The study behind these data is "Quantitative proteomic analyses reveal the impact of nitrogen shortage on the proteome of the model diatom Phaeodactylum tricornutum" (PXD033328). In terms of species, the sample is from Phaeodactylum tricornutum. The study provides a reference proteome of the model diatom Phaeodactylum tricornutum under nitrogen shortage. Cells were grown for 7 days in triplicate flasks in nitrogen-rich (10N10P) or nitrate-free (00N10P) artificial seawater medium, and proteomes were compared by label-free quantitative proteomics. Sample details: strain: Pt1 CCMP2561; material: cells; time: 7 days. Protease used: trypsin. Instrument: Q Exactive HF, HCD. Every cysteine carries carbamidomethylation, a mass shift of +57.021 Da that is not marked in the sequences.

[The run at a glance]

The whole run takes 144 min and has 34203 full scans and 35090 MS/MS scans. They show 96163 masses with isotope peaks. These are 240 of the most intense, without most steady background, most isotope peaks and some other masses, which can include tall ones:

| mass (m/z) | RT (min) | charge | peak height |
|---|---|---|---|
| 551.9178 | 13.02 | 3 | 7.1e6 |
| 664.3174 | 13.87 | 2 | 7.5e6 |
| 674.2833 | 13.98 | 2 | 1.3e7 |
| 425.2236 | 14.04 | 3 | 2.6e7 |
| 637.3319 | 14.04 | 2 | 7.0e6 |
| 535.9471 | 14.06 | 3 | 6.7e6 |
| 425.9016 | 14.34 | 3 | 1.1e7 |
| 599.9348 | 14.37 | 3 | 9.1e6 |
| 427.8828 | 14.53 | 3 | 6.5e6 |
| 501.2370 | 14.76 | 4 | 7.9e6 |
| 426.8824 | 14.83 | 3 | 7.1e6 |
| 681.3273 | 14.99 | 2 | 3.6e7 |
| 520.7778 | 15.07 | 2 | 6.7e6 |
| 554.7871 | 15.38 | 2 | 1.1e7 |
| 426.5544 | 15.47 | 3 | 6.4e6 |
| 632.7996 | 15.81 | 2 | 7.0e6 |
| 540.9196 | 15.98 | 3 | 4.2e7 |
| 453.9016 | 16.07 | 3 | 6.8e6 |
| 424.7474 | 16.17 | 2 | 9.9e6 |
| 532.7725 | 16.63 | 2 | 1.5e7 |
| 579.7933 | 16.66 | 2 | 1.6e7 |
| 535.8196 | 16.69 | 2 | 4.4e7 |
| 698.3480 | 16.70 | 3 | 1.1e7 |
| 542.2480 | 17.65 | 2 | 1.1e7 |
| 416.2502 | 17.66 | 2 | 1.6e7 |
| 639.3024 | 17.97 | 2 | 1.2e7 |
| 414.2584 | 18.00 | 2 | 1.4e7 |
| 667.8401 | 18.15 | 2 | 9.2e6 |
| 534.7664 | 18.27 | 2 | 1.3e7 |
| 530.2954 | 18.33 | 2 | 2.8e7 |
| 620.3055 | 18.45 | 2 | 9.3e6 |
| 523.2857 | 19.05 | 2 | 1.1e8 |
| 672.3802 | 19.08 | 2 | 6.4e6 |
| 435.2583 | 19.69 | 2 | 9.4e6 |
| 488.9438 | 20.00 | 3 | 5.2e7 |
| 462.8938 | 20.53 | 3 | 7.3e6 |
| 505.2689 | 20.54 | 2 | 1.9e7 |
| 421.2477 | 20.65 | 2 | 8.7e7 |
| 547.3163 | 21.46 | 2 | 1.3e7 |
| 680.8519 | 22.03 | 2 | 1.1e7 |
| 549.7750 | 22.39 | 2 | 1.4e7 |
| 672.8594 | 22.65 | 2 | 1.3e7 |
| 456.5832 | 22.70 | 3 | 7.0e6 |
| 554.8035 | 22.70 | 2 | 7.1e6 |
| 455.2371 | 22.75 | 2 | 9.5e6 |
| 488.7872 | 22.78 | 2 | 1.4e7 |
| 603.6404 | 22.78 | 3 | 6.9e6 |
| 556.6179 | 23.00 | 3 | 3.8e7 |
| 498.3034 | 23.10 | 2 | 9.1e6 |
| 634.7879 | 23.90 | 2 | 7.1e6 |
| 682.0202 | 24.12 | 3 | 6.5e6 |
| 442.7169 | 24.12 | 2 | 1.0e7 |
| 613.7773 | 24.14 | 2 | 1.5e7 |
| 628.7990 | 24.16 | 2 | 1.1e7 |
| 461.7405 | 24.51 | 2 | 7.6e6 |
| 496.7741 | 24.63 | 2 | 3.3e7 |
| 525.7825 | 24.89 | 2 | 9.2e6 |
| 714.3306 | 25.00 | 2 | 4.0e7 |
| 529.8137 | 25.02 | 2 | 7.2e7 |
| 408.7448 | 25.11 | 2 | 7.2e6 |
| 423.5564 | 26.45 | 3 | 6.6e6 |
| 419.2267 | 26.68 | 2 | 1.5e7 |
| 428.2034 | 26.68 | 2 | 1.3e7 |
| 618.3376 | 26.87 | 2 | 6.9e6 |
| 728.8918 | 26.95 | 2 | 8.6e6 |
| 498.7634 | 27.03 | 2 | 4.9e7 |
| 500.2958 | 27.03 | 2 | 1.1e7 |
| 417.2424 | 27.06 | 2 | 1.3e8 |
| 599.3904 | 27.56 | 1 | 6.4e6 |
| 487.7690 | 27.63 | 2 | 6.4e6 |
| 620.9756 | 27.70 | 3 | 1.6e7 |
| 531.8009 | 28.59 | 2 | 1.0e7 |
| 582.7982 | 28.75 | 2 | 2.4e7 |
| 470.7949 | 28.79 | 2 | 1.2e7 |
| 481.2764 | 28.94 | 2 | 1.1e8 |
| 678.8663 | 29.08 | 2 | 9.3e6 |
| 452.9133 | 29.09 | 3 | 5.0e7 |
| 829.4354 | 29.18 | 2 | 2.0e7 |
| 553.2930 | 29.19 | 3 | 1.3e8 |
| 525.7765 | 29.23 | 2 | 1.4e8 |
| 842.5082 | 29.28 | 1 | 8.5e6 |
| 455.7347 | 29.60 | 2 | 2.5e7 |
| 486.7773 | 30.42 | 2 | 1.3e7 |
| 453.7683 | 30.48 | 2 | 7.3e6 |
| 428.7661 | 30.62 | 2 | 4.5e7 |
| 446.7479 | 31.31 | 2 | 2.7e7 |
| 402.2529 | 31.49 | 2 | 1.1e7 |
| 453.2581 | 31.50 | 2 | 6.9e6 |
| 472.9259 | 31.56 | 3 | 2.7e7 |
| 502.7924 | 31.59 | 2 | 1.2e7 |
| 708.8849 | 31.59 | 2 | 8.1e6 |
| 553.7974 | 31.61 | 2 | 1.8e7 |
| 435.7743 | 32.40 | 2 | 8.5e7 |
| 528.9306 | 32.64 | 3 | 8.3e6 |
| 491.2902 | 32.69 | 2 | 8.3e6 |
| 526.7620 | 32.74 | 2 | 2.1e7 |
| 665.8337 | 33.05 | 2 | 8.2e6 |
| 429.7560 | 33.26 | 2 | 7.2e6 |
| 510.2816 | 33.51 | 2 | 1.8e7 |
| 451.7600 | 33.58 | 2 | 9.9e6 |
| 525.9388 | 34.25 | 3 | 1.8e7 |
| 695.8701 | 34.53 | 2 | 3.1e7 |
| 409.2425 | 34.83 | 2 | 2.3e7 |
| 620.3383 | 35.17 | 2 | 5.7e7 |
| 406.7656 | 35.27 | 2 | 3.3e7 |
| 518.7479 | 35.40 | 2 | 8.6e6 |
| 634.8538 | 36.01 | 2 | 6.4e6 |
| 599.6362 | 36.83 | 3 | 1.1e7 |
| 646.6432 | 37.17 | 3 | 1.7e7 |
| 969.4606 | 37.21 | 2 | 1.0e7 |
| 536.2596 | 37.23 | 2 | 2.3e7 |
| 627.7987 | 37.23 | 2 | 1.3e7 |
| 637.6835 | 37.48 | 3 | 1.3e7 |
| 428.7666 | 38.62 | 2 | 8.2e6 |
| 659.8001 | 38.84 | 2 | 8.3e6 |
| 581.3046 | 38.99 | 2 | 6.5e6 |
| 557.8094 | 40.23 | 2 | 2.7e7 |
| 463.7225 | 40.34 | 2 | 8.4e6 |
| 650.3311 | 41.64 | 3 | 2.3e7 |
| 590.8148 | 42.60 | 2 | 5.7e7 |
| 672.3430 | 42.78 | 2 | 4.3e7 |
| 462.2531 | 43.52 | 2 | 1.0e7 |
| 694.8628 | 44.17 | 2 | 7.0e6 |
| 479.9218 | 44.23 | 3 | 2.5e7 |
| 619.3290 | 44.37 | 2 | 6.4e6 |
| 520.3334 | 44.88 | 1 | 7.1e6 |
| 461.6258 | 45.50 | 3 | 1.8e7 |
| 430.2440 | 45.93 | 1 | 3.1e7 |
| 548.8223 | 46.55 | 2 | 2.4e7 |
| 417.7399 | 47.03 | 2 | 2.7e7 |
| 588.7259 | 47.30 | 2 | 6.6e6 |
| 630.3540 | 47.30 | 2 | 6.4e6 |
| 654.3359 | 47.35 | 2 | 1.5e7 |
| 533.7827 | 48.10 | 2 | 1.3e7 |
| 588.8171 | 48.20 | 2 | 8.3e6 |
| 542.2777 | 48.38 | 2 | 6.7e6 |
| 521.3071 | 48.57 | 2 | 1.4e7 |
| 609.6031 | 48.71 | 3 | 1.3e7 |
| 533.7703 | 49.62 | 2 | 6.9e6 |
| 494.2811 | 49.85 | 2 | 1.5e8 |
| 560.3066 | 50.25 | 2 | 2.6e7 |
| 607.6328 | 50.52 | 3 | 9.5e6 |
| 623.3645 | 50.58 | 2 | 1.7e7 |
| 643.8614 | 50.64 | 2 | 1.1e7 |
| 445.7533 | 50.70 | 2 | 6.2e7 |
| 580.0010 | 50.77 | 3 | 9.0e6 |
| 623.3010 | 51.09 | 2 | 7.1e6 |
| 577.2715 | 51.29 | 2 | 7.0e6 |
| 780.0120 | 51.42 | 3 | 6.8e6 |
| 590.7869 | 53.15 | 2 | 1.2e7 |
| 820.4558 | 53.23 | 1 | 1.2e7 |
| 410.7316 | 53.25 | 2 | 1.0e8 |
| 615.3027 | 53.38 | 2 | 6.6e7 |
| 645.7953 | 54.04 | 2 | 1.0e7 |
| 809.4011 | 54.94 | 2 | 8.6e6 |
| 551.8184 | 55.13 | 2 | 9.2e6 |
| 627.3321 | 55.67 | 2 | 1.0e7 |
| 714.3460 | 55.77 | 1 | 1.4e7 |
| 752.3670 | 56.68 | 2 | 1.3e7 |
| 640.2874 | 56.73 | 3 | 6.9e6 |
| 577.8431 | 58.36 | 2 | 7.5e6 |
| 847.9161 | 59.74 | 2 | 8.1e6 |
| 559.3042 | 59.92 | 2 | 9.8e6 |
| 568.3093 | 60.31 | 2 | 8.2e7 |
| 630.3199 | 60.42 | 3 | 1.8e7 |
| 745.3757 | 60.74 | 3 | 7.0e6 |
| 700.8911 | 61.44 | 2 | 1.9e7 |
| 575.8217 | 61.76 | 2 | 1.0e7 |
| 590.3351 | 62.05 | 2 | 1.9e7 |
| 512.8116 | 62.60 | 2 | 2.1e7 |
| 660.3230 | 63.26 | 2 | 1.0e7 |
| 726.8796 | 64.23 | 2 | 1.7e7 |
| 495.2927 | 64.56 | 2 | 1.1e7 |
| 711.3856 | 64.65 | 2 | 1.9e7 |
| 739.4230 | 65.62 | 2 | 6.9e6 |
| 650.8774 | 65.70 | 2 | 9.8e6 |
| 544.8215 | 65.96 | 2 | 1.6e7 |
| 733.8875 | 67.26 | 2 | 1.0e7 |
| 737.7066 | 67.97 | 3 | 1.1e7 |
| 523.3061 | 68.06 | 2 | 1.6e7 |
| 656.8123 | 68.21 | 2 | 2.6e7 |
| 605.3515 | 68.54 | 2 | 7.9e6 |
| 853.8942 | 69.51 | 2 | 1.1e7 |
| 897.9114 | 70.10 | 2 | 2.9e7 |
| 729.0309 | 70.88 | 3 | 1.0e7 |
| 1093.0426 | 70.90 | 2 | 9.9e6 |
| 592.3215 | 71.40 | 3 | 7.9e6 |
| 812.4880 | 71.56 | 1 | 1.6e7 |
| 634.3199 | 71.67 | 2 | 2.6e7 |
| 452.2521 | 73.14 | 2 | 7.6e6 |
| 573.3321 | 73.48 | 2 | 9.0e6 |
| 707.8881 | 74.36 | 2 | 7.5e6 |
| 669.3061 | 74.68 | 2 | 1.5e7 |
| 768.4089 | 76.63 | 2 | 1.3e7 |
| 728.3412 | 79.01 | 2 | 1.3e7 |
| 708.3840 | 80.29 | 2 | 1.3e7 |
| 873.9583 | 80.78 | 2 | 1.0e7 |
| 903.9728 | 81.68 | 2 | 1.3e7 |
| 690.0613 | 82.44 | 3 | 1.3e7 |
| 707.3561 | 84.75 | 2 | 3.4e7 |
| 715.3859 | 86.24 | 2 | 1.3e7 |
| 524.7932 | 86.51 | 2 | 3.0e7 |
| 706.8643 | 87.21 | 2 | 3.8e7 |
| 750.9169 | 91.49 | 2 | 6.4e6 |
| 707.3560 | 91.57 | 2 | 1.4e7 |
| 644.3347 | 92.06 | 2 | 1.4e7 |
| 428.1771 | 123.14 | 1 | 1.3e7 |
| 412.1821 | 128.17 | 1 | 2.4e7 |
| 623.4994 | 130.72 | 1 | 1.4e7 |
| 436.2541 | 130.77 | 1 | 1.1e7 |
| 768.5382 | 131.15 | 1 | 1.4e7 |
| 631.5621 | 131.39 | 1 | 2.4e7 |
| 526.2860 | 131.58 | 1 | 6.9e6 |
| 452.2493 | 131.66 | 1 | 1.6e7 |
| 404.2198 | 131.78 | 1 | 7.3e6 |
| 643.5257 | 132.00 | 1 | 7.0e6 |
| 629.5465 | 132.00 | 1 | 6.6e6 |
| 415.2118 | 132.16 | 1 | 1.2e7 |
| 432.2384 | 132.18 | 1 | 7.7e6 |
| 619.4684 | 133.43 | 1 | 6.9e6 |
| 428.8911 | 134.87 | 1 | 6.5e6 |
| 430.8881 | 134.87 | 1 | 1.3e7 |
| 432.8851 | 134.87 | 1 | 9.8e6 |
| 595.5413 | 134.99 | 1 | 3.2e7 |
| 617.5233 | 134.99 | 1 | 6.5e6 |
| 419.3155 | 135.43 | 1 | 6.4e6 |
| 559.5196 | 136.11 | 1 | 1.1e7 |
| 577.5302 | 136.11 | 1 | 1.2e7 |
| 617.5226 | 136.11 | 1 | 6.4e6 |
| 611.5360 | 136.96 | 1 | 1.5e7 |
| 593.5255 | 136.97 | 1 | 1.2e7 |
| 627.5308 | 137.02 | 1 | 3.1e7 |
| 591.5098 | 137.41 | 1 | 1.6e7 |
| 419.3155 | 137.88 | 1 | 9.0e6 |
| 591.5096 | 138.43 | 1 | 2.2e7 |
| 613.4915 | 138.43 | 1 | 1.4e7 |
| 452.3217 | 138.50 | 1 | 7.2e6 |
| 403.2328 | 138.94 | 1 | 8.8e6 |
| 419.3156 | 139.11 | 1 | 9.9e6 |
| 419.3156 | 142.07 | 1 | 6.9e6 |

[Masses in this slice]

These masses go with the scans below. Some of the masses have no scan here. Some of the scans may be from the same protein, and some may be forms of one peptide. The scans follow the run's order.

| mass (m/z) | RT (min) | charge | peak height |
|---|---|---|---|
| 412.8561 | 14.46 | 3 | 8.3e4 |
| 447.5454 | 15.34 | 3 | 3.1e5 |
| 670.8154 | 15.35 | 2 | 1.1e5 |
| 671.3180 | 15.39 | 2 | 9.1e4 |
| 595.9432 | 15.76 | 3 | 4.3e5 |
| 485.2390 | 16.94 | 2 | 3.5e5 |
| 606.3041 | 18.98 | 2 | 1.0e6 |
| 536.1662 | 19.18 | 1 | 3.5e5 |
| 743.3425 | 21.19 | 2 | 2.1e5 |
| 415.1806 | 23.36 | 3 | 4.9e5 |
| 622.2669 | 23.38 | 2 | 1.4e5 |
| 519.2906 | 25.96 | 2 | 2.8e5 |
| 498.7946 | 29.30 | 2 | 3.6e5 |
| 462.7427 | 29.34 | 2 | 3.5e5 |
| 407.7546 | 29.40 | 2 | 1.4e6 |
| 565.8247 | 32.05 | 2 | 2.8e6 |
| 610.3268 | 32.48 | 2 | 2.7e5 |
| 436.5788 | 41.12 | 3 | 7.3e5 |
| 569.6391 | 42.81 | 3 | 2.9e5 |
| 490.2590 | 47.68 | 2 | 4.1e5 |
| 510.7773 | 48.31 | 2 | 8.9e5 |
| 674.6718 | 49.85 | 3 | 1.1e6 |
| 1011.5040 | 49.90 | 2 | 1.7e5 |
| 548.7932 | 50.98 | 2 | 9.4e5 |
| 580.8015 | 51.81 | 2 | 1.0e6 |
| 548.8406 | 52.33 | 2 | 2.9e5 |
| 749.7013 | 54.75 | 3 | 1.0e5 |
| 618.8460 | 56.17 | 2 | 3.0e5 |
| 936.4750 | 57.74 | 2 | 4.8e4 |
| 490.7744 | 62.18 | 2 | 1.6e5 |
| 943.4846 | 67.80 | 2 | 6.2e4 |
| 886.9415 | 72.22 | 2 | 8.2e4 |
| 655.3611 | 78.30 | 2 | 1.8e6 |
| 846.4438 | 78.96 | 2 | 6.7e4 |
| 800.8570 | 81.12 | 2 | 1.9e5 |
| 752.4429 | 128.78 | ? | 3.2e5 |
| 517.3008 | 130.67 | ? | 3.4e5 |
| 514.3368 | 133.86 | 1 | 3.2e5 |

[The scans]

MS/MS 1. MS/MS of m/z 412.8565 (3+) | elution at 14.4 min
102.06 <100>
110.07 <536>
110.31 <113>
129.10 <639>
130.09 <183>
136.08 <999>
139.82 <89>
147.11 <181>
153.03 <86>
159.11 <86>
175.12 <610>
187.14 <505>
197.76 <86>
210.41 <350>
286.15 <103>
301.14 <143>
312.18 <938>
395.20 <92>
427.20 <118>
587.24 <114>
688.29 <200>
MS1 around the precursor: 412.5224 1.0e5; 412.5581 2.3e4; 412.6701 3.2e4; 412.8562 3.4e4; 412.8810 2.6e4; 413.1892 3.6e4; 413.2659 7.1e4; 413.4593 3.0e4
ID: M(ox)SVTLTCDHR selected as M+1
Probability correct: 99%
Protein: Dihydrolipoamide acetyltransferase component of pyruvate dehydrogenase complex (DHLTA_3, B7GDA9)
Assigned peaks: 312.18 [y2], 175.12 [y1], 110.07 [imm. H], 688.29 [y5], 427.20 [y3], 587.24 [y4]

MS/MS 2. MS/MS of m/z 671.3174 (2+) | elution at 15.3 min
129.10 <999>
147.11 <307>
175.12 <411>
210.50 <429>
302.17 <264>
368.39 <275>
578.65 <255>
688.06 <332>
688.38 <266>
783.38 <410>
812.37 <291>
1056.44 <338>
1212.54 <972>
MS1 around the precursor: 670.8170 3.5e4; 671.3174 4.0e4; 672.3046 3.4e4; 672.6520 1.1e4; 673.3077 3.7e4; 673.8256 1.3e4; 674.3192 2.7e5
ID: KGVEDASCVGYR selected as M+1
Probability correct: 90%
Protein: dihydroxy-acid dehydratase (PHATRDRAFT_20547, B7G0B2)
Assigned peaks: 1212.54 [y11], 175.12 [y1], 1056.44 [y9], 812.37 [y7]

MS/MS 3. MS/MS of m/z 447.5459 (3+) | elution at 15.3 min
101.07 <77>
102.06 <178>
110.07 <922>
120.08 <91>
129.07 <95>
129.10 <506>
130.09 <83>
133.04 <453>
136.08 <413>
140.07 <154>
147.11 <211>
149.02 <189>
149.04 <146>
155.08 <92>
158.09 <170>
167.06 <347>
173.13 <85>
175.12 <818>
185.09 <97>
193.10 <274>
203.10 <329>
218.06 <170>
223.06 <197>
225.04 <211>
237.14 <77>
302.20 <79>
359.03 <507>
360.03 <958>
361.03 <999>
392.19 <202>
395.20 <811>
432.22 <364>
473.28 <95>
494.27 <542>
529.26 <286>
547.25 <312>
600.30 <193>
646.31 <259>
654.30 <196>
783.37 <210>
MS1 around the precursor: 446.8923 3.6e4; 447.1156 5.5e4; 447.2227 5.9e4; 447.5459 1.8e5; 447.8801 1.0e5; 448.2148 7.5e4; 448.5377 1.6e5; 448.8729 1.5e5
ID: KGVEDASCVGYR
Probability correct: 99%
Protein: dihydroxy-acid dehydratase (PHATRDRAFT_20547, B7G0B2)
Assigned peaks: 175.12 [y1], 395.20 [y3], 494.27 [y4], 133.04 [imm. C(cam)], 136.08 [imm. Y], 529.26 [b5], 654.30 [y5], 600.30 [b6], 102.06 [imm. E], 158.09 [y1-NH3]

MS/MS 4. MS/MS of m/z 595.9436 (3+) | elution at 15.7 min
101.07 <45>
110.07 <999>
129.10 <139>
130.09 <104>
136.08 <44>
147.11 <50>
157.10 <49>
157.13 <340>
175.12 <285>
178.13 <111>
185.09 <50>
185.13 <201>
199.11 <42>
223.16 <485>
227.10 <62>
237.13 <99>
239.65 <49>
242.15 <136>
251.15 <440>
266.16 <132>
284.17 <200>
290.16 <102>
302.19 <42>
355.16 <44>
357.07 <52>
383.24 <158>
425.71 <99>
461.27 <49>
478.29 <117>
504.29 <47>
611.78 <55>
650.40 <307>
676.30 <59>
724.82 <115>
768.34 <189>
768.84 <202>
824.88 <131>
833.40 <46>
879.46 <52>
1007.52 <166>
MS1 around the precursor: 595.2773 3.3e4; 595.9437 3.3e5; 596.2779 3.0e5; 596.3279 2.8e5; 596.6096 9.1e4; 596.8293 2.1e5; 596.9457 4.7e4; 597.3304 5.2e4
ID: HLSPEQEDEQDFRR
Probability correct: 99%
Protein: Uncharacterized protein (PHATRDRAFT_26635, B7FV45)
Assigned peaks: 110.07 [imm. H], 223.16 [a2], 251.15 [b2], 175.12 [y1], 768.84 [y12++ iso1], 768.34 [y12++], 824.88 [y13++], 478.29 [y3], 724.82 [y11++], 425.71 [y6++], 227.10 [PE internal], 676.30 [y10++], 611.78 [y9++], 185.09 [SP internal], 157.10 [SP-CO internal], 239.65 [y3++], 461.27 [y3-NH3], 833.40 [y6-NH3], 101.07 [imm. Q], 355.16 [PEQ internal], 199.11 [PE-CO internal]

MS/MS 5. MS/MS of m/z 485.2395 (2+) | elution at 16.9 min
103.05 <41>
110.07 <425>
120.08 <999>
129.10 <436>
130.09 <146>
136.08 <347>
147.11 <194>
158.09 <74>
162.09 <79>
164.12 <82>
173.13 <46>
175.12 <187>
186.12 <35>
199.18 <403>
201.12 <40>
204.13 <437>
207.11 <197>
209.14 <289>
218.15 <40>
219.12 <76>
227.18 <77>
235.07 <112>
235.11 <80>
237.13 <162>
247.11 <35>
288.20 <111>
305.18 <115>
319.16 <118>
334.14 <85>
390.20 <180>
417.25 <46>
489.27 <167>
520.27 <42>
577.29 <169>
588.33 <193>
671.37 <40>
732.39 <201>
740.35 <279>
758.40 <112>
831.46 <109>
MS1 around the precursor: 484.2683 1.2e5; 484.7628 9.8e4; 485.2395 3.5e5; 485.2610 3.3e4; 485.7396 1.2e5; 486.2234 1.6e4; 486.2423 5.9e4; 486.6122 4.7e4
ID: FSM(ox)VVADGK
Probability correct: 99%
Protein: Thioredoxin domain-containing protein (PHATRDRAFT_38534, B7G651)
Assigned peaks: 120.08 [imm. F], 204.13 [y2], 129.10 [y1-H2O], 207.11 [a2], 147.11 [y1], 588.33 [y6], 390.20 [y4], 489.27 [y5], 130.09 [y1-NH3], 319.16 [y3], 334.14 [SM(ox)V internal], 235.11 [b2], 671.37 [y7-CH4SO], 186.12 [y2-H2O]
Probable second peptide in the scan: ILYGGSASAK, 2+, precursor 483.77. Ions: 218.15 [y2], 227.18 [b2], 305.18 [y3], 520.27 [y6], 577.29 [y7], 740.35 [y8]

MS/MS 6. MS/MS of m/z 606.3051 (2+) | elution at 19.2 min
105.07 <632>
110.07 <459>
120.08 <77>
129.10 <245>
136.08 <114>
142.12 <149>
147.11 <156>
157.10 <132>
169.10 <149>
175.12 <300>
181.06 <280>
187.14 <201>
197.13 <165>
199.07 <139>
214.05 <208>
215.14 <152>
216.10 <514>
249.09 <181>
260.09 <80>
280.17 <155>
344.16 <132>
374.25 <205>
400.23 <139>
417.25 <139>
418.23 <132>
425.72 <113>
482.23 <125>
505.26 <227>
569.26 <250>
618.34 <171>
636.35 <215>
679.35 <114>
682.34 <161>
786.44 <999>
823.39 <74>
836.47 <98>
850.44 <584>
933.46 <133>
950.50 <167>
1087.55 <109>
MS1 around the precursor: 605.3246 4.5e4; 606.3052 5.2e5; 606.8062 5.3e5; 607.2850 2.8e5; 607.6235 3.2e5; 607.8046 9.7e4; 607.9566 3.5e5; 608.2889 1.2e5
ID: ITM(ox)PALSSTM(ox)K
Probability correct: 99%
Protein: Dihydrolipoamide acetyltransferase component of pyruvate dehydrogenase complex (DHLTA_3, B7GDA9)
Assigned peaks: 786.44 [y8-CH4SO], 850.44 [y8], 569.26 [y5], 129.10 [y1-H2O], 505.26 [y5-CH4SO], 187.14 [a2], 618.34 [y6-CH4SO], 197.13 [b2-H2O], 682.34 [y6], 147.11 [y1], 215.14 [b2], 344.16 [b3-H2O], 418.23 [y4-CH4SO], 482.23 [y4], 425.72 [y8++]

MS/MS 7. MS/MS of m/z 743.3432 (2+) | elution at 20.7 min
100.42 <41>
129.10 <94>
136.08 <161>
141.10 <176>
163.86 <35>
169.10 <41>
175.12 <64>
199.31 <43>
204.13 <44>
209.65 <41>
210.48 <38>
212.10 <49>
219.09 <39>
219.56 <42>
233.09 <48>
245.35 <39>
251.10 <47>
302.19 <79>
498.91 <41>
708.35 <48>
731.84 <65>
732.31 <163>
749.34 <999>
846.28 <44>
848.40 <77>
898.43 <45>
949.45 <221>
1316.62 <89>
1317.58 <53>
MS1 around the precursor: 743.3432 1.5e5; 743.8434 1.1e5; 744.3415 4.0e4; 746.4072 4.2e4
ID: YSGTQTVPPCYGR
Probability correct: 90%
Protein: carbonic anhydrase (PHATRDRAFT_44526, B7FUE7)
Assigned peaks: 749.34 [y6], 949.45 [y8], 732.31 [y6-NH3], 136.08 [imm. Y], 848.40 [y7], 175.12 [y1], 233.09 [b2-H2O], 251.10 [b2]

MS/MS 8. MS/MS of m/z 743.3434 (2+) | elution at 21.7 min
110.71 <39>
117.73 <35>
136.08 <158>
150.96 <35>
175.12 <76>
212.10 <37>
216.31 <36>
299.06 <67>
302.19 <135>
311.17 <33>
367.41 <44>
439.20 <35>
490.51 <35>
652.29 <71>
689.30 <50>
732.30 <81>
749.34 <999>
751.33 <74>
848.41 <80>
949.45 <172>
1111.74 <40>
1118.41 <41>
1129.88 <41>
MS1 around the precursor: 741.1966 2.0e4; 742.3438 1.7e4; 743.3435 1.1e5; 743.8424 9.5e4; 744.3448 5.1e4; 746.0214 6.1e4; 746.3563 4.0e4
The same precursor as scan 7. Shared peaks include scan 7's y1, y6, y7 and y8.
ID: YSGTQTVPPCYGR
Probability correct: 90%
Protein: carbonic anhydrase (PHATRDRAFT_44526, B7FUE7)
Assigned peaks: 749.34 [y6], 949.45 [y8], 136.08 [imm. Y], 732.30 [y6-NH3], 848.41 [y7], 175.12 [y1], 652.29 [y5]

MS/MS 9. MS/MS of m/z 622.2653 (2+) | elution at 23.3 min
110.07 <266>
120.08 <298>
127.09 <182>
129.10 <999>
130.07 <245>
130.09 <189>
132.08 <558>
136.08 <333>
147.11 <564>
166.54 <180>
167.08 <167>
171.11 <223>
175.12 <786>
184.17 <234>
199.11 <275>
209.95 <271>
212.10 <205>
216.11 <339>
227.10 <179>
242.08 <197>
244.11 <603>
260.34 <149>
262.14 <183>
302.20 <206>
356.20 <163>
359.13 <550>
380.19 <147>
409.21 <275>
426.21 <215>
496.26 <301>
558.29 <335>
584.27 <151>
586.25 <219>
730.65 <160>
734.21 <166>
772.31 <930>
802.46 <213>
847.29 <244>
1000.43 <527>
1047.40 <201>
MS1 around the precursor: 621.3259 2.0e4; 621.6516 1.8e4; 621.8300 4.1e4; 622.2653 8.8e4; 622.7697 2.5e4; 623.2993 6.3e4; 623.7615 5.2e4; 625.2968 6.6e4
ID: GWDLGENHCR
Probability correct: 95%
Protein: carbonic anhydrase (PHATRDRAFT_44526, B7FUE7)
Assigned peaks: 772.31 [y6], 175.12 [y1], 244.11 [b2], 359.13 [b3], 1000.43 [y8], 216.11 [a2], 110.07 [imm. H], 586.25 [y4]

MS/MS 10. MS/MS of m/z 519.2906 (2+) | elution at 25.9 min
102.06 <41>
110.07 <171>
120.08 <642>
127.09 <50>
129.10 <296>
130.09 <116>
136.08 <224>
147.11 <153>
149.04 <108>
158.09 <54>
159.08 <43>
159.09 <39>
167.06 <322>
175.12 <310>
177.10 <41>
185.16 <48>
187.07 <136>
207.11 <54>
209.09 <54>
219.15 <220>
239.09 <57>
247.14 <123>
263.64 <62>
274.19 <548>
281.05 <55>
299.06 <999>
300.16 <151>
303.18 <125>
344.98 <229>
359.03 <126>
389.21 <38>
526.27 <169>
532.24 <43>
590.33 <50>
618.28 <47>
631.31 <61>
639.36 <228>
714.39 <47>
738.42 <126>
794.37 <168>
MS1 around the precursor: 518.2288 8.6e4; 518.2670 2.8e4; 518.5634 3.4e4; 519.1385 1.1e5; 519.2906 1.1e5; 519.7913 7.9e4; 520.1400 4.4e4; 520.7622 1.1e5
ID: EGLVLHDVR
Probability correct: 99%
Protein: Amine oxidase (PTTT1_LOCUS13067, A0A8J9T229)
Assigned peaks: 274.19 [y2], 175.12 [y1], 639.36 [y5], 110.07 [imm. H], 526.27 [y4], 300.16 [b3], 187.07 [b2], 738.42 [y6], 263.64 [y4++], 158.09 [y1-NH3], 159.08 [a2], 102.06 [a1], 389.21 [y3]

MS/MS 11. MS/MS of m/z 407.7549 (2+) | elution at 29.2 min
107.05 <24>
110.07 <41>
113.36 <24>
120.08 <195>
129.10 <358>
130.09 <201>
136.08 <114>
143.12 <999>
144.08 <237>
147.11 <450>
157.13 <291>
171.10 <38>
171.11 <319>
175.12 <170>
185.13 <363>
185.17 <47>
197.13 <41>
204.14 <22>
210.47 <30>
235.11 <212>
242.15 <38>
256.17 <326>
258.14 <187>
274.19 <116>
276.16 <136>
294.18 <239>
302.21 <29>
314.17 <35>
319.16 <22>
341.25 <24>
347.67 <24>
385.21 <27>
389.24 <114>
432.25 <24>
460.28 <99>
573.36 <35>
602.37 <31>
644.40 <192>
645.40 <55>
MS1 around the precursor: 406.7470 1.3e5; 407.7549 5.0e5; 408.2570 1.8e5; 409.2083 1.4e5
ID: AVALAIEK
Probability correct: 99%
Protein: Dihydrolipoamide acetyltransferase component of pyruvate dehydrogenase complex (DHLTA_3, B7GDA9)
Assigned peaks: 143.12 [a2], 147.11 [y1], 185.13 [AL internal], 129.10 [y1-H2O], 256.17 [ALA internal], 171.11 [b2], 157.13 [AL-CO internal], 130.09 [y1-NH3], 644.40 [y6], 258.14 [y2-H2O], 276.16 [y2], 389.24 [y3], 460.28 [y4], 242.15 [b3], 314.17 [AIE internal], 573.36 [y5]

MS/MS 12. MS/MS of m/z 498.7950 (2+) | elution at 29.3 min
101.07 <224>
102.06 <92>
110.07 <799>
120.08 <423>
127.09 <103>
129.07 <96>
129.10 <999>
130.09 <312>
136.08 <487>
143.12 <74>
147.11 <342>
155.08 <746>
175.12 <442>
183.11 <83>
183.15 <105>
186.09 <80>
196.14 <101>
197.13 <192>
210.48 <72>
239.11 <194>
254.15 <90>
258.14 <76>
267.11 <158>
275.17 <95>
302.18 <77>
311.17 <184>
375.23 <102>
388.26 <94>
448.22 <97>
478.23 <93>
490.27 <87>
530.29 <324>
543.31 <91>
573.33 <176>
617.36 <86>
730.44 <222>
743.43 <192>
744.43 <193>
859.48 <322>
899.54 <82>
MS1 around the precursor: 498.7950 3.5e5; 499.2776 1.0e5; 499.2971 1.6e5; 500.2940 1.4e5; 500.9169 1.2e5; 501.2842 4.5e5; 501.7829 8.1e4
ID: PGVGIGQLQK
Probability correct: 99%
Protein: 40S ribosomal protein S19 (PTTT1_LOCUS40327, A0A8J9X714)
Assigned peaks: 129.10 [y1-H2O], 155.08 [b2], 147.11 [y1], 130.09 [y1-NH3], 101.07 [imm. Q], 743.43 [y7], 311.17 [b4], 573.33 [y5], 127.09 [a2], 275.17 [y2], 388.26 [y3], 254.15 [b3], 490.27 [precursor-NH3++], 899.54 [y9], 258.14 [y2-NH3]

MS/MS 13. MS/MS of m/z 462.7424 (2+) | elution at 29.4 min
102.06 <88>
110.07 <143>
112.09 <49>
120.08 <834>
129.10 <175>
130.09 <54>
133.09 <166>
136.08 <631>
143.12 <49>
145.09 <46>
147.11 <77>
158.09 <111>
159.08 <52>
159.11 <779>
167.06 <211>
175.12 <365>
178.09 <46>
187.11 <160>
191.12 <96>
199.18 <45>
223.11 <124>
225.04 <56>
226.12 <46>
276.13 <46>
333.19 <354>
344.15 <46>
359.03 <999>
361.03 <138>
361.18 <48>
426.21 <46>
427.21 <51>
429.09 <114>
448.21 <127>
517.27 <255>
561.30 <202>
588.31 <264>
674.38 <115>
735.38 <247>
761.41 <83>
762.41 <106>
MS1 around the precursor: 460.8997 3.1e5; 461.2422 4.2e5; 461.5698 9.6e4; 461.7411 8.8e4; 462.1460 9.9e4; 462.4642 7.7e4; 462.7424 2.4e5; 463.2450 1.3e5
ID: YSIIDGTR
Probability correct: 99%
Protein: PA domain-containing protein (PHATRDRAFT_46131, B7G059)
Assigned peaks: 136.08 [imm. Y], 175.12 [y1], 333.19 [y3], 561.30 [y5], 448.21 [y4], 223.11 [a2], 674.38 [y6], 158.09 [y1-NH3], 761.41 [y7], 112.09 [imm. R-NH3]

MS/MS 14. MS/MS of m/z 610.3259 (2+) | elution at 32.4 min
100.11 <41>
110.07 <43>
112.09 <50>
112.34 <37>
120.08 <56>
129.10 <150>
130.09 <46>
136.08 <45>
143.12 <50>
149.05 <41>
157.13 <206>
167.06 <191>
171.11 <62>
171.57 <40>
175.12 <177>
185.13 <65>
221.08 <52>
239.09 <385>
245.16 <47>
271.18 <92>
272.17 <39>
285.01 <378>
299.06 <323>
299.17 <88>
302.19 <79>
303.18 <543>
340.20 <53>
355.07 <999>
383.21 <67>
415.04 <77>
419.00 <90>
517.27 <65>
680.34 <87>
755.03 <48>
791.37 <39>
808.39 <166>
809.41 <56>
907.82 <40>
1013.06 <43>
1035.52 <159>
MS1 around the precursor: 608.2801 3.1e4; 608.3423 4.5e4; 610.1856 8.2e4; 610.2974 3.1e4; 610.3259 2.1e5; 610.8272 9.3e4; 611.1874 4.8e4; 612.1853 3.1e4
ID: LAGGIQYVDQR
Probability correct: 99%
Protein: Uncharacterized protein (PHATRDRAFT_33675, B7FTJ5)
Assigned peaks: 303.18 [y2], 157.13 [a2], 175.12 [y1], 808.39 [y6], 1035.52 [y9], 271.18 [a4], 299.17 [b4], 680.34 [y5], 185.13 [b2], 517.27 [y4], 112.09 [imm. R-NH3], 136.08 [imm. Y], 791.37 [y6-NH3]

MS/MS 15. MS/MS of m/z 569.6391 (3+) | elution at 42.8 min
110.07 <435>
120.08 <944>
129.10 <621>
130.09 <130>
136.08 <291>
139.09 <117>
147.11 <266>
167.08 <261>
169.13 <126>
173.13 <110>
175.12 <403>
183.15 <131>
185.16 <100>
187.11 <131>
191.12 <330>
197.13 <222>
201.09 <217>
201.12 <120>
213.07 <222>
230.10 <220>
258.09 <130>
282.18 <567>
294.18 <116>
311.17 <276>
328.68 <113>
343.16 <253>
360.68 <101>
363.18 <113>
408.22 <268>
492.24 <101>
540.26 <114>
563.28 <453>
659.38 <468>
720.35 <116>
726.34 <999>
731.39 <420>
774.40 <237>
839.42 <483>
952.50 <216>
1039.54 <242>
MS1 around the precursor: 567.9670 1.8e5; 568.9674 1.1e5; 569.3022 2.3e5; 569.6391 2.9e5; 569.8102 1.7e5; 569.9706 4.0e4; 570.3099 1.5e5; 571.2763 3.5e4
ID: GPAHPIM(ox)LVDPSSAVAK selected as M+1
Probability correct: 90%
Protein: Amine oxidase (PTTT1_LOCUS13067, A0A8J9T229)
Assigned peaks: 129.10 [y1-H2O], 659.38 [y7], 110.07 [imm. H], 408.22 [b8-H2O++], 147.11 [y1], 343.16 [PSSA internal], 774.40 [y8], 130.09 [y1-NH3], 201.12 [y2-NH3], 720.35 [b7], 363.18 [b4], 360.68 [b7++]

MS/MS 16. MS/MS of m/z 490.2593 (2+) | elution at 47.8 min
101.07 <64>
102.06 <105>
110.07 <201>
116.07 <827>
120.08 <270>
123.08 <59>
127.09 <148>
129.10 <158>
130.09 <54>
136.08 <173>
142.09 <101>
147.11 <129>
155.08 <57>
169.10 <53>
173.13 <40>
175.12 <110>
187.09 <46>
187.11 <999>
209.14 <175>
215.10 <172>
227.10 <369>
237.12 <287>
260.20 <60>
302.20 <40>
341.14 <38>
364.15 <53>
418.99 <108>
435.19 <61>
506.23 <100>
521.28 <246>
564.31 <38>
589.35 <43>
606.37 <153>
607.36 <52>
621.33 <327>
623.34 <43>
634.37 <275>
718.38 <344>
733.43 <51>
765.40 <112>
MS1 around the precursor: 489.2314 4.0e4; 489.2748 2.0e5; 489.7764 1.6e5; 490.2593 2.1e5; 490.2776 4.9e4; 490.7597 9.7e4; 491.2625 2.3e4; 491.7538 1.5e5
ID: DVAATDFIK
Probability correct: 99%
Protein: 40S ribosomal protein S19 (PTTT1_LOCUS40327, A0A8J9X714)
Assigned peaks: 187.11 [a2], 120.08 [imm. F], 215.10 [b2], 129.10 [y1-H2O], 147.11 [y1], 435.19 [ATDF internal], 260.20 [y2], 130.09 [y1-NH3], 364.15 [TDF internal], 623.34 [y5]

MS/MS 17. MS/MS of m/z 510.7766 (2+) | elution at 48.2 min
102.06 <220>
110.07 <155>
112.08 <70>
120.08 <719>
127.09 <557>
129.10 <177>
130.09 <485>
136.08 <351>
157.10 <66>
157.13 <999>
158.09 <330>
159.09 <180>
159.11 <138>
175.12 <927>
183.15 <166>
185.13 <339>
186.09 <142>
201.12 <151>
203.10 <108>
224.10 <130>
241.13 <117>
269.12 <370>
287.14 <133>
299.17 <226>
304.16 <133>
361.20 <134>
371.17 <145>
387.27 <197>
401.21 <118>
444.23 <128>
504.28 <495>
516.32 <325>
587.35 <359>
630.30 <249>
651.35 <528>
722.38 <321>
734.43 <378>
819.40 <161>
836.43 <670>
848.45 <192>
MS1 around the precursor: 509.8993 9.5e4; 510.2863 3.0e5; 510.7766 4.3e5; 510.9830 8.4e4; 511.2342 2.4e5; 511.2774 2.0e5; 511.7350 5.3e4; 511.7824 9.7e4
ID: ALNAFSIER
Probability correct: 99%
Protein: carbonic anhydrase (PHATRDRAFT_44526, B7FUE7)
Assigned peaks: 157.13 [a2], 175.12 [y1], 120.08 [imm. F], 836.43 [y7], 651.35 [y5], 504.28 [y4], 185.13 [b2], 158.09 [y1-NH3], 722.38 [y6], 299.17 [b3], 102.06 [imm. E], 819.40 [y7-NH3], 201.12 [SI internal], 186.09 [NA internal], 287.14 [y2-NH3], 304.16 [y2]

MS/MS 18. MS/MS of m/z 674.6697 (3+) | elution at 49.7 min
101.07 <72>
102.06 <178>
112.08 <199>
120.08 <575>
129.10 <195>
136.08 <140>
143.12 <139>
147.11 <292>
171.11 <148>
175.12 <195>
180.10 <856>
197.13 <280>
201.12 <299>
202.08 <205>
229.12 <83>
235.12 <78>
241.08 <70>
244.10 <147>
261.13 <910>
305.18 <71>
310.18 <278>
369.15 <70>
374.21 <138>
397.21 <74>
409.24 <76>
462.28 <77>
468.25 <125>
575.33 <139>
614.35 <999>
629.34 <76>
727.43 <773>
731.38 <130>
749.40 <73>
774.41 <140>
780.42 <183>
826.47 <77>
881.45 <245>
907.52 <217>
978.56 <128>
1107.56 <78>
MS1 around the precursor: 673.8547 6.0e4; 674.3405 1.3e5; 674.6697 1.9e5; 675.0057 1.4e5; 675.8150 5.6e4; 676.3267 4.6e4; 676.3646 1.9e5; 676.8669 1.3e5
ID: HPIINSSFSEEGGGSIVYK selected as M+1
Probability correct: 90%
Protein: Dihydrolipoamide acetyltransferase component of pyruvate dehydrogenase complex (DHLTA_3, B7GDA9)
Assigned peaks: 120.08 [imm. F], 147.11 [y1], 310.18 [y2], 202.08 [GGS internal], 129.10 [y1-H2O], 780.42 [y8], 102.06 [imm. E], 136.08 [imm. Y], 575.33 [b5], 731.38 [b7-H2O], 235.12 [b2], 409.24 [y3], 749.40 [b7], 305.18 [y5++]

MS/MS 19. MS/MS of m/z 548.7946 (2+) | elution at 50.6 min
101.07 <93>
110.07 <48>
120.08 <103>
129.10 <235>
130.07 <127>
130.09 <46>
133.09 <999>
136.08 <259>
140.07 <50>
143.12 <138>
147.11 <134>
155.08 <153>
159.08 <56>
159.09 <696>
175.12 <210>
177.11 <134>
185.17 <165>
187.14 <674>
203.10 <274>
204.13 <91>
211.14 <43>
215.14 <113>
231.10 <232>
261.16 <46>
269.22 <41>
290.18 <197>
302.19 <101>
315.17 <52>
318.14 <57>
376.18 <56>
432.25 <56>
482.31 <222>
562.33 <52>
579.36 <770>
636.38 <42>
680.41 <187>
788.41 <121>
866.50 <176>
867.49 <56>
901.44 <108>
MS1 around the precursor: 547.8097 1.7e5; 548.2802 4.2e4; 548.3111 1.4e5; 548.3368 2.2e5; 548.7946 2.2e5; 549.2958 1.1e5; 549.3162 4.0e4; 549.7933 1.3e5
ID: TEWTPPPLR
Probability correct: 99%
Protein: dihydroxy-acid dehydratase (PHATRDRAFT_20547, B7G0B2)
Assigned peaks: 579.36 [y5], 159.09 [imm. W], 203.10 [a2], 231.10 [b2], 482.31 [y4], 175.12 [y1], 290.18 [y5++], 680.41 [y6], 866.50 [y7], 562.33 [y5-NH3], 211.14 [PL internal]

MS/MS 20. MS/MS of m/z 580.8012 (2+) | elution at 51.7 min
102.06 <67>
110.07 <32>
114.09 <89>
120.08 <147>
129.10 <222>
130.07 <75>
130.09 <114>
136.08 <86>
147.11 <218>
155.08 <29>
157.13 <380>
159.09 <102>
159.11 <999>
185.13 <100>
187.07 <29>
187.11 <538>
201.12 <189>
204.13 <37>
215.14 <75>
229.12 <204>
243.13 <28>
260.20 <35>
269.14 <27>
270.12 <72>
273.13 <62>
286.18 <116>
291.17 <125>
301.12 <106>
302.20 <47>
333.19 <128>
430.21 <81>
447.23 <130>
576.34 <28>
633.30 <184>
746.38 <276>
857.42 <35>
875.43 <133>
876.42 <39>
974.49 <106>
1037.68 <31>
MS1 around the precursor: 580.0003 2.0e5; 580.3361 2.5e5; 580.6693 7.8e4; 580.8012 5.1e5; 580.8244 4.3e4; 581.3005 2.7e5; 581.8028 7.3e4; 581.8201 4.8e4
ID: SVVELGENWK
Probability correct: 99%
Protein: Dihydrolipoamide acetyltransferase component of pyruvate dehydrogenase complex (DHLTA_3, B7GDA9)
Assigned peaks: 159.11 [a2], 187.11 [b2], 746.38 [y6], 129.10 [y1-H2O], 147.11 [y1], 229.12 [VE internal], 201.12 [VE-CO internal], 633.30 [y5], 875.43 [y7], 447.23 [y3], 333.19 [y2], 286.18 [b3], 130.09 [y1-NH3], 974.49 [y8], 301.12 [GEN internal], 159.09 [imm. W], 430.21 [y3-NH3], 215.14 [EL-CO internal], 102.06 [imm. E], 857.42 [y7-H2O], 187.07 [GE internal], 243.13 [EL internal]

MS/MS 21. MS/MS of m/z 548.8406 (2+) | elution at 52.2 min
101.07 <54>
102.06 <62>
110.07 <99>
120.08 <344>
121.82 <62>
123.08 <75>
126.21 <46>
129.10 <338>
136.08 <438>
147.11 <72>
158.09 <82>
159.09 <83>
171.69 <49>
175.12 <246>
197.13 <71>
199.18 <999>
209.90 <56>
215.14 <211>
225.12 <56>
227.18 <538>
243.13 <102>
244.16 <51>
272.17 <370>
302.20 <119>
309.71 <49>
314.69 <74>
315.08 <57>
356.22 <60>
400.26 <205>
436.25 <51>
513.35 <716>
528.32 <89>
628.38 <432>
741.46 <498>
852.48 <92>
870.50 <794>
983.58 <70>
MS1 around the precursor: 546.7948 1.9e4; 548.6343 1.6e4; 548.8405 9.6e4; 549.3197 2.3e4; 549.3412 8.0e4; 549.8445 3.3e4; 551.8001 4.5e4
ID: LLELDLKPR
Probability correct: 99%
Protein: dihydroxy-acid dehydratase (PHATRDRAFT_20547, B7G0B2)
Assigned peaks: 199.18 [a2], 870.50 [y7], 513.35 [y4], 227.18 [b2], 741.46 [y6], 628.38 [y5], 272.17 [y2], 175.12 [y1], 215.14 [LE-CO internal], 400.26 [y3], 243.13 [LE internal], 158.09 [y1-NH3], 314.69 [y5++], 983.58 [y8], 102.06 [imm. E], 356.22 [b3], 225.12 [LE-H2O internal]

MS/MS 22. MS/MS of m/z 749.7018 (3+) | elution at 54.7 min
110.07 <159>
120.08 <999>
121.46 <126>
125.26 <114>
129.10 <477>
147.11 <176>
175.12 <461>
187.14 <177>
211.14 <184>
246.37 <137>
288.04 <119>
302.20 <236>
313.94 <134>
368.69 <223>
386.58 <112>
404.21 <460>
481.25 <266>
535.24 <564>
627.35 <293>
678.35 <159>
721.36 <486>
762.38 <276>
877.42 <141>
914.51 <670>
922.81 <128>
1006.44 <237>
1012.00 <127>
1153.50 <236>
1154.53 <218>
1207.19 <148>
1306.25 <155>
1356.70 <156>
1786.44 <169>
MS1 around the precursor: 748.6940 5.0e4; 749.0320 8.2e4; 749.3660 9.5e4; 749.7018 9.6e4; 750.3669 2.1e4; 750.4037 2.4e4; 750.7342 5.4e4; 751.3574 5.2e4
ID: KNEIHNAATIFEDNLGSSER selected as M+2
Probability correct: 90%
Protein: Uncharacterized protein (PHATRDRAFT_26635, B7FV45)
Assigned peaks: 120.08 [imm. F], 535.24 [y5], 175.12 [y1], 404.21 [b7++], 762.38 [y7], 481.25 [b9-H2O++], 1006.44 [y9], 1153.50 [y10], 368.69 [b6++], 110.07 [imm. H], 877.42 [y8]

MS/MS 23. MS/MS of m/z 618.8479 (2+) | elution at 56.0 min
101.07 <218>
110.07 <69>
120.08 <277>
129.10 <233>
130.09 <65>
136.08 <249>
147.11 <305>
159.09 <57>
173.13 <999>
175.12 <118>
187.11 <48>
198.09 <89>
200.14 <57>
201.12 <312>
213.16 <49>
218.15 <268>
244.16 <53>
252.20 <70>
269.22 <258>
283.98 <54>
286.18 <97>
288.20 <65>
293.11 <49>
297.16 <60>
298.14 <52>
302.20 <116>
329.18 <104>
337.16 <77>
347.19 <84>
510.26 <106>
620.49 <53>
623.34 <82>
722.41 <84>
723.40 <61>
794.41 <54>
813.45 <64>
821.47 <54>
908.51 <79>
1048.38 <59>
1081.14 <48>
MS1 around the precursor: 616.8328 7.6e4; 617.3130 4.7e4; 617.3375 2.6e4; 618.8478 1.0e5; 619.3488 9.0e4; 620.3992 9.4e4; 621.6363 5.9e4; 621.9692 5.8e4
ID: SLQSVVLYEAK
Probability correct: 99%
Protein: Uncharacterized protein (PTTT1_LOCUS14674, A0A8J9X217)
Assigned peaks: 173.13 [a2], 201.12 [b2], 147.11 [y1], 218.15 [y2], 136.08 [imm. Y], 129.10 [y1-H2O], 101.07 [imm. Q], 510.26 [y4], 329.18 [b3], 286.18 [SVV internal], 347.19 [y3], 722.41 [y6], 623.34 [y5], 908.51 [y8], 130.09 [y1-NH3], 200.14 [y2-H2O], 821.47 [y7], 213.16 [VL internal], 293.11 [YE internal], 187.11 [SV internal]

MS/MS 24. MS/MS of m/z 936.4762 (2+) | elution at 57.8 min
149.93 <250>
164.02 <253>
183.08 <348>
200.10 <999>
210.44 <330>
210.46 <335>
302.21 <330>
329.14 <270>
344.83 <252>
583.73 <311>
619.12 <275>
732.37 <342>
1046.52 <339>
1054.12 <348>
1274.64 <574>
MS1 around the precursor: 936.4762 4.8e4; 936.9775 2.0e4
ID: AQELGVDLNTVTGTGPSGR
Probability correct: 90%
Protein: a variant or close relative of Dihydrolipoamide acetyltransferase component of pyruvate dehydrogenase complex (DHLTA_3, B7GDA9)
Assigned peaks: 200.10 [b2], 1274.64 [y13], 183.08 [b2-NH3], 732.37 [y8], 1046.52 [y11], 329.14 [b3]

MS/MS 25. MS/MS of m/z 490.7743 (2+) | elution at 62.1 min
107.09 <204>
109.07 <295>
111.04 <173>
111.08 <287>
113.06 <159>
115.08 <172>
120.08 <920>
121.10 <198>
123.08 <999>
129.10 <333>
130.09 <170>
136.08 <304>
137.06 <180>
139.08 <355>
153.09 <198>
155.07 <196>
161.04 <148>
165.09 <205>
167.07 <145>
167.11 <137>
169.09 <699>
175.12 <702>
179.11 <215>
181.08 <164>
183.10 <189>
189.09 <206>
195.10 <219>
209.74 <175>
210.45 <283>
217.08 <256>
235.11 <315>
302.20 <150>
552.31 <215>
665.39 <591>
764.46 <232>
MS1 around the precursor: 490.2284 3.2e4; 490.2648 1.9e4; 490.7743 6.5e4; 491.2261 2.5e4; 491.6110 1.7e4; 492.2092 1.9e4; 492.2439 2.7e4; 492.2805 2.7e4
ID: TDVLTYLR
Probability correct: 95%
Protein: Dihydrolipoamide acetyltransferase component of pyruvate dehydrogenase complex (DHLTA_4, B7FTL5)
Assigned peaks: 175.12 [y1], 665.39 [y5], 136.08 [imm. Y], 217.08 [b2], 764.46 [y6], 552.31 [y4], 189.09 [a2]

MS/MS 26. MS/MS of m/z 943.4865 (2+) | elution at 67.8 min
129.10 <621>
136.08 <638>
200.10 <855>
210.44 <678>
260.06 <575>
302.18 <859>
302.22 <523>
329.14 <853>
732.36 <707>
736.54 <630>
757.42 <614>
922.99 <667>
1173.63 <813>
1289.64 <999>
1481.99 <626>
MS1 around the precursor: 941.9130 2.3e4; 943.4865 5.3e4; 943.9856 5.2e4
ID: AQELGVDLNTITGTGPSGR
Probability correct: 60%
Protein: Dihydrolipoamide acetyltransferase component of pyruvate dehydrogenase complex (DHLTA_3, B7GDA9), if the peptide is right
Assigned peaks: 200.10 [b2], 329.14 [b3], 1173.63 [y12], 732.36 [y8]

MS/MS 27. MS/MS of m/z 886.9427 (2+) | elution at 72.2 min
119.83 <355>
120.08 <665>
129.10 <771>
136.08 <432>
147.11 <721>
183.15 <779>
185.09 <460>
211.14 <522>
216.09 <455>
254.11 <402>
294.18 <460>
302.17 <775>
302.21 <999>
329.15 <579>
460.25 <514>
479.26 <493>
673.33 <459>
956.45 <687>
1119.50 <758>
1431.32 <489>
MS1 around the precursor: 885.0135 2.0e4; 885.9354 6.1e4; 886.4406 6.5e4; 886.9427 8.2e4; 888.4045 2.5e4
ID: IPSSGPIYSFNEANFK selected as M+2
Probability correct: 90%
Protein: Fructose-1,6-bisphosphatase, cytosolic (FBPC1, B7FPX3)
Assigned peaks: 183.15 [a2], 129.10 [y1-H2O], 1119.50 [y9], 147.11 [y1], 956.45 [y8], 120.08 [imm. F], 329.15 [PSSG internal], 211.14 [b2], 479.26 [y4], 185.09 [PS internal], 294.18 [y2], 136.08 [imm. Y]

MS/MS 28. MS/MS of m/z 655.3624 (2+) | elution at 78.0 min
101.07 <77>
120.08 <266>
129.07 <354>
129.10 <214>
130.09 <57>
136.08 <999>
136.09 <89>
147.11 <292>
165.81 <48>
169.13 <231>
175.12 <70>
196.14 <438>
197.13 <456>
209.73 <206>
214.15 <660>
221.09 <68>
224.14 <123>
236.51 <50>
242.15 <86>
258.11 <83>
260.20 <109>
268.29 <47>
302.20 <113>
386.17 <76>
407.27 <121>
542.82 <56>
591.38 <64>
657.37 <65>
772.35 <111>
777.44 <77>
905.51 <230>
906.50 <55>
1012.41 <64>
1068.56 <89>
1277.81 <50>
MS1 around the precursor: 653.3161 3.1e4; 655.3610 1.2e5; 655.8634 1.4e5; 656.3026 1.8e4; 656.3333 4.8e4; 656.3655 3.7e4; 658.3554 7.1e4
ID: QIYGADAALFLK
Probability correct: 99%
Protein: Dihydrolipoamide acetyltransferase component of pyruvate dehydrogenase complex (DHLTA_3, B7GDA9)
Assigned peaks: 136.08 [imm. Y], 214.15 [a2], 129.07 [GA internal], 147.11 [y1], 120.08 [imm. F], 905.51 [y9], 129.10 [y1-H2O], 224.14 [b2-H2O], 407.27 [y3], 772.35 [b8-H2O], 260.20 [y2], 1068.56 [y10], 242.15 [b2], 101.07 [a1], 777.44 [y7], 221.09 [YG internal], 591.38 [y5], 130.09 [y1-NH3]

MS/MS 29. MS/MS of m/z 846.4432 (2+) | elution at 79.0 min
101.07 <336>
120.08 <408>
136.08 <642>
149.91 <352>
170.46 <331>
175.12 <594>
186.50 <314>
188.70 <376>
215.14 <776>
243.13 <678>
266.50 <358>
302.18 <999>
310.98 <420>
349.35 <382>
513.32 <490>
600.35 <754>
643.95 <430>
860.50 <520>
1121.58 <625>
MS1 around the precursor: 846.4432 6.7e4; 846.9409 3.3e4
ID: ELVQTCTFLSPLQR
Probability correct: 90%
Protein: Uncharacterized protein (PTTT1_LOCUS14674, A0A8J9X217)
Assigned peaks: 215.14 [a2], 600.35 [y5], 243.13 [b2], 1121.58 [y9], 175.12 [y1], 860.50 [y7], 513.32 [y4], 120.08 [imm. F], 101.07 [imm. Q]

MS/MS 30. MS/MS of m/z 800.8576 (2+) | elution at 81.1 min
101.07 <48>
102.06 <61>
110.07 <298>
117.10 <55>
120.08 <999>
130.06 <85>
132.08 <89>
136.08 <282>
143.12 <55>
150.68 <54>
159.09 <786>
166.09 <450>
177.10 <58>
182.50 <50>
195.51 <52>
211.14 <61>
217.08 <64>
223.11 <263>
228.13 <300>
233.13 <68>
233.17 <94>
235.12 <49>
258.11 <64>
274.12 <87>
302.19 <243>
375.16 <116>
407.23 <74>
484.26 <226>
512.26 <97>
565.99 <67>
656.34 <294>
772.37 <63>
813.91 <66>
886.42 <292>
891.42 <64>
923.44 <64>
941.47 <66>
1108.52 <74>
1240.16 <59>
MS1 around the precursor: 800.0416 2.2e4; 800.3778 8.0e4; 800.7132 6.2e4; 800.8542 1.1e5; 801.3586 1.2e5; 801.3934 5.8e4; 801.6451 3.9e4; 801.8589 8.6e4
ID: LFNHPYNFETDGF
Probability correct: 90%
Protein: carbonic anhydrase (PHATRDRAFT_44526, B7FUE7)
Assigned peaks: 120.08 [imm. F], 166.09 [y1], 110.07 [imm. H], 886.42 [b7], 136.08 [imm. Y], 223.11 [y2], 484.26 [a4], 375.16 [PYN internal], 512.26 [b4], 233.17 [a2], 217.08 [TD internal], 772.37 [b6], 102.06 [imm. E]

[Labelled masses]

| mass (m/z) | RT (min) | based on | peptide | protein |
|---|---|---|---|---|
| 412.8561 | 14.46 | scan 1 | M(ox)SVTLTCDHR selected as M+1 | Dihydrolipoamide acetyltransferase component of pyruvate dehydrogenase complex (B7GDA9) |
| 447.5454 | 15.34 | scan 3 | KGVEDASCVGYR | dihydroxy-acid dehydratase (B7G0B2) |
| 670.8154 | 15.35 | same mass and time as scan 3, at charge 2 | KGVEDASCVGYR | dihydroxy-acid dehydratase (B7G0B2) |
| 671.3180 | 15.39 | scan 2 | KGVEDASCVGYR selected as M+1 | dihydroxy-acid dehydratase (B7G0B2) |
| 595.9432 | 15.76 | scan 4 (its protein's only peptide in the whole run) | HLSPEQEDEQDFRR | Uncharacterized protein (B7FV45) (rests on one peptide) |
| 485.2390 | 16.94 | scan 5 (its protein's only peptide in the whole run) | FSM(ox)VVADGK | Thioredoxin domain-containing protein (B7G651) (rests on one peptide) |
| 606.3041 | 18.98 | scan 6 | ITM(ox)PALSSTM(ox)K | Dihydrolipoamide acetyltransferase component of pyruvate dehydrogenase complex (B7GDA9) |
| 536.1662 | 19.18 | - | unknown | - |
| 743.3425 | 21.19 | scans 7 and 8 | YSGTQTVPPCYGR | carbonic anhydrase (B7FUE7) |
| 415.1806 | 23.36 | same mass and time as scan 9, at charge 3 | GWDLGENHCR | carbonic anhydrase (B7FUE7) |
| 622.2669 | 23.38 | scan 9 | GWDLGENHCR | carbonic anhydrase (B7FUE7) |
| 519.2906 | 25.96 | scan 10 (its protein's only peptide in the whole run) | EGLVLHDVR | Amine oxidase (A0A8J9T229) (rests on one peptide) |
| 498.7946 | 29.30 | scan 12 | PGVGIGQLQK | 40S ribosomal protein S19 (A0A8J9X714) |
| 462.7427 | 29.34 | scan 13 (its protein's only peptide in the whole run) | YSIIDGTR | PA domain-containing protein (B7G059) (rests on one peptide) |
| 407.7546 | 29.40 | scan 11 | AVALAIEK | Dihydrolipoamide acetyltransferase component of pyruvate dehydrogenase complex (B7GDA9) |
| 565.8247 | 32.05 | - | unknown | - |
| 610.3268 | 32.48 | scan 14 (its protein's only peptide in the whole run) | LAGGIQYVDQR | Uncharacterized protein (B7FTJ5) (rests on one peptide) |
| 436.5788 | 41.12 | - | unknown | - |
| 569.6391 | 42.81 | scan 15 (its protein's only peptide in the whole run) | GPAHPIM(ox)LVDPSSAVAK selected as M+1 | Amine oxidase (A0A8J9T229) (rests on one peptide) |
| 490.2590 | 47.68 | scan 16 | DVAATDFIK | 40S ribosomal protein S19 (A0A8J9X714) |
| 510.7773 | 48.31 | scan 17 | ALNAFSIER | carbonic anhydrase (B7FUE7) |
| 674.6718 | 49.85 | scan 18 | HPIINSSFSEEGGGSIVYK selected as M+1 | Dihydrolipoamide acetyltransferase component of pyruvate dehydrogenase complex (B7GDA9) |
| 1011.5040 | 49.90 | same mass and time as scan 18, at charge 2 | HPIINSSFSEEGGGSIVYK selected as M+1 | Dihydrolipoamide acetyltransferase component of pyruvate dehydrogenase complex (B7GDA9) |
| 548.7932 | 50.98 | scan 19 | TEWTPPPLR | dihydroxy-acid dehydratase (B7G0B2) |
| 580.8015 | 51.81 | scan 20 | SVVELGENWK | Dihydrolipoamide acetyltransferase component of pyruvate dehydrogenase complex (B7GDA9) |
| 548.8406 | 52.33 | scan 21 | LLELDLKPR | dihydroxy-acid dehydratase (B7G0B2) |
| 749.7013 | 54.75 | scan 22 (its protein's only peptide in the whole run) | KNEIHNAATIFEDNLGSSER selected as M+2 | Uncharacterized protein (B7FV45) (rests on one peptide) |
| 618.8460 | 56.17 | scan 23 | SLQSVVLYEAK | Uncharacterized protein (A0A8J9X217) |
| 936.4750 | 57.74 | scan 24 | AQELGVDLNTVTGTGPSGR | a variant or close relative of Dihydrolipoamide acetyltransferase component of pyruvate dehydrogenase complex (B7GDA9) |
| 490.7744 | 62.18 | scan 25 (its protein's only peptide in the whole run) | TDVLTYLR | Dihydrolipoamide acetyltransferase component of pyruvate dehydrogenase complex (B7FTL5) (rests on one peptide) |
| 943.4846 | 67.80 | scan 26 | AQELGVDLNTITGTGPSGR (uncertain) | Dihydrolipoamide acetyltransferase component of pyruvate dehydrogenase complex (B7GDA9), if the peptide is right |
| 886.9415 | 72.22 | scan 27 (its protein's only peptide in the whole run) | IPSSGPIYSFNEANFK selected as M+2 | FBPC1 (rests on one peptide) |
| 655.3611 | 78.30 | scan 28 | QIYGADAALFLK | Dihydrolipoamide acetyltransferase component of pyruvate dehydrogenase complex (B7GDA9) |
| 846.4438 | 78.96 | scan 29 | ELVQTCTFLSPLQR | Uncharacterized protein (A0A8J9X217) |
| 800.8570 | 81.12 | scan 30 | LFNHPYNFETDGF | carbonic anhydrase (B7FUE7) |
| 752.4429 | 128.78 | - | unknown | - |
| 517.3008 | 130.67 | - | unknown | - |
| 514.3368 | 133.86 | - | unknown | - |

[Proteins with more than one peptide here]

- Scans 1, 6, 11, 18, 20, 24 and 28: 7 peptides of Dihydrolipoamide acetyltransferase component of pyruvate dehydrogenase complex (DHLTA_3, B7GDA9) or of its close relatives. Scan 26 may belong here too.
- Scans 2, 3, 19 and 21: 3 peptides of dihydroxy-acid dehydratase (PHATRDRAFT_20547, B7G0B2). These scans cover residues 54-65, 235-243 and 523-531 of its 555 residues.
- Scans 4 and 22: 2 peptides of Uncharacterized protein (PHATRDRAFT_26635, B7FV45). These scans cover residues 224-237 and 279-298 of its 374 residues.
- Scans 7, 8, 9, 17 and 30: 4 peptides of carbonic anhydrase (PHATRDRAFT_44526, B7FUE7). These scans cover residues 65-74, 128-136, 394-406 and 512-524 of its 524 residues.
- Scans 10 and 15: 2 peptides of Amine oxidase (PTTT1_LOCUS13067, A0A8J9T229). These scans cover residues 36-44 and 305-321 of its 389 residues.
- Scans 12 and 16: 2 peptides of 40S ribosomal protein S19 (PTTT1_LOCUS40327, A0A8J9X714). These scans cover residues 12-20 and 72-81 of its 152 residues.
- Scans 23 and 29: 2 peptides of Uncharacterized protein (PTTT1_LOCUS14674, A0A8J9X217). These scans cover residues 24-34 and 60-73 of its 132 residues.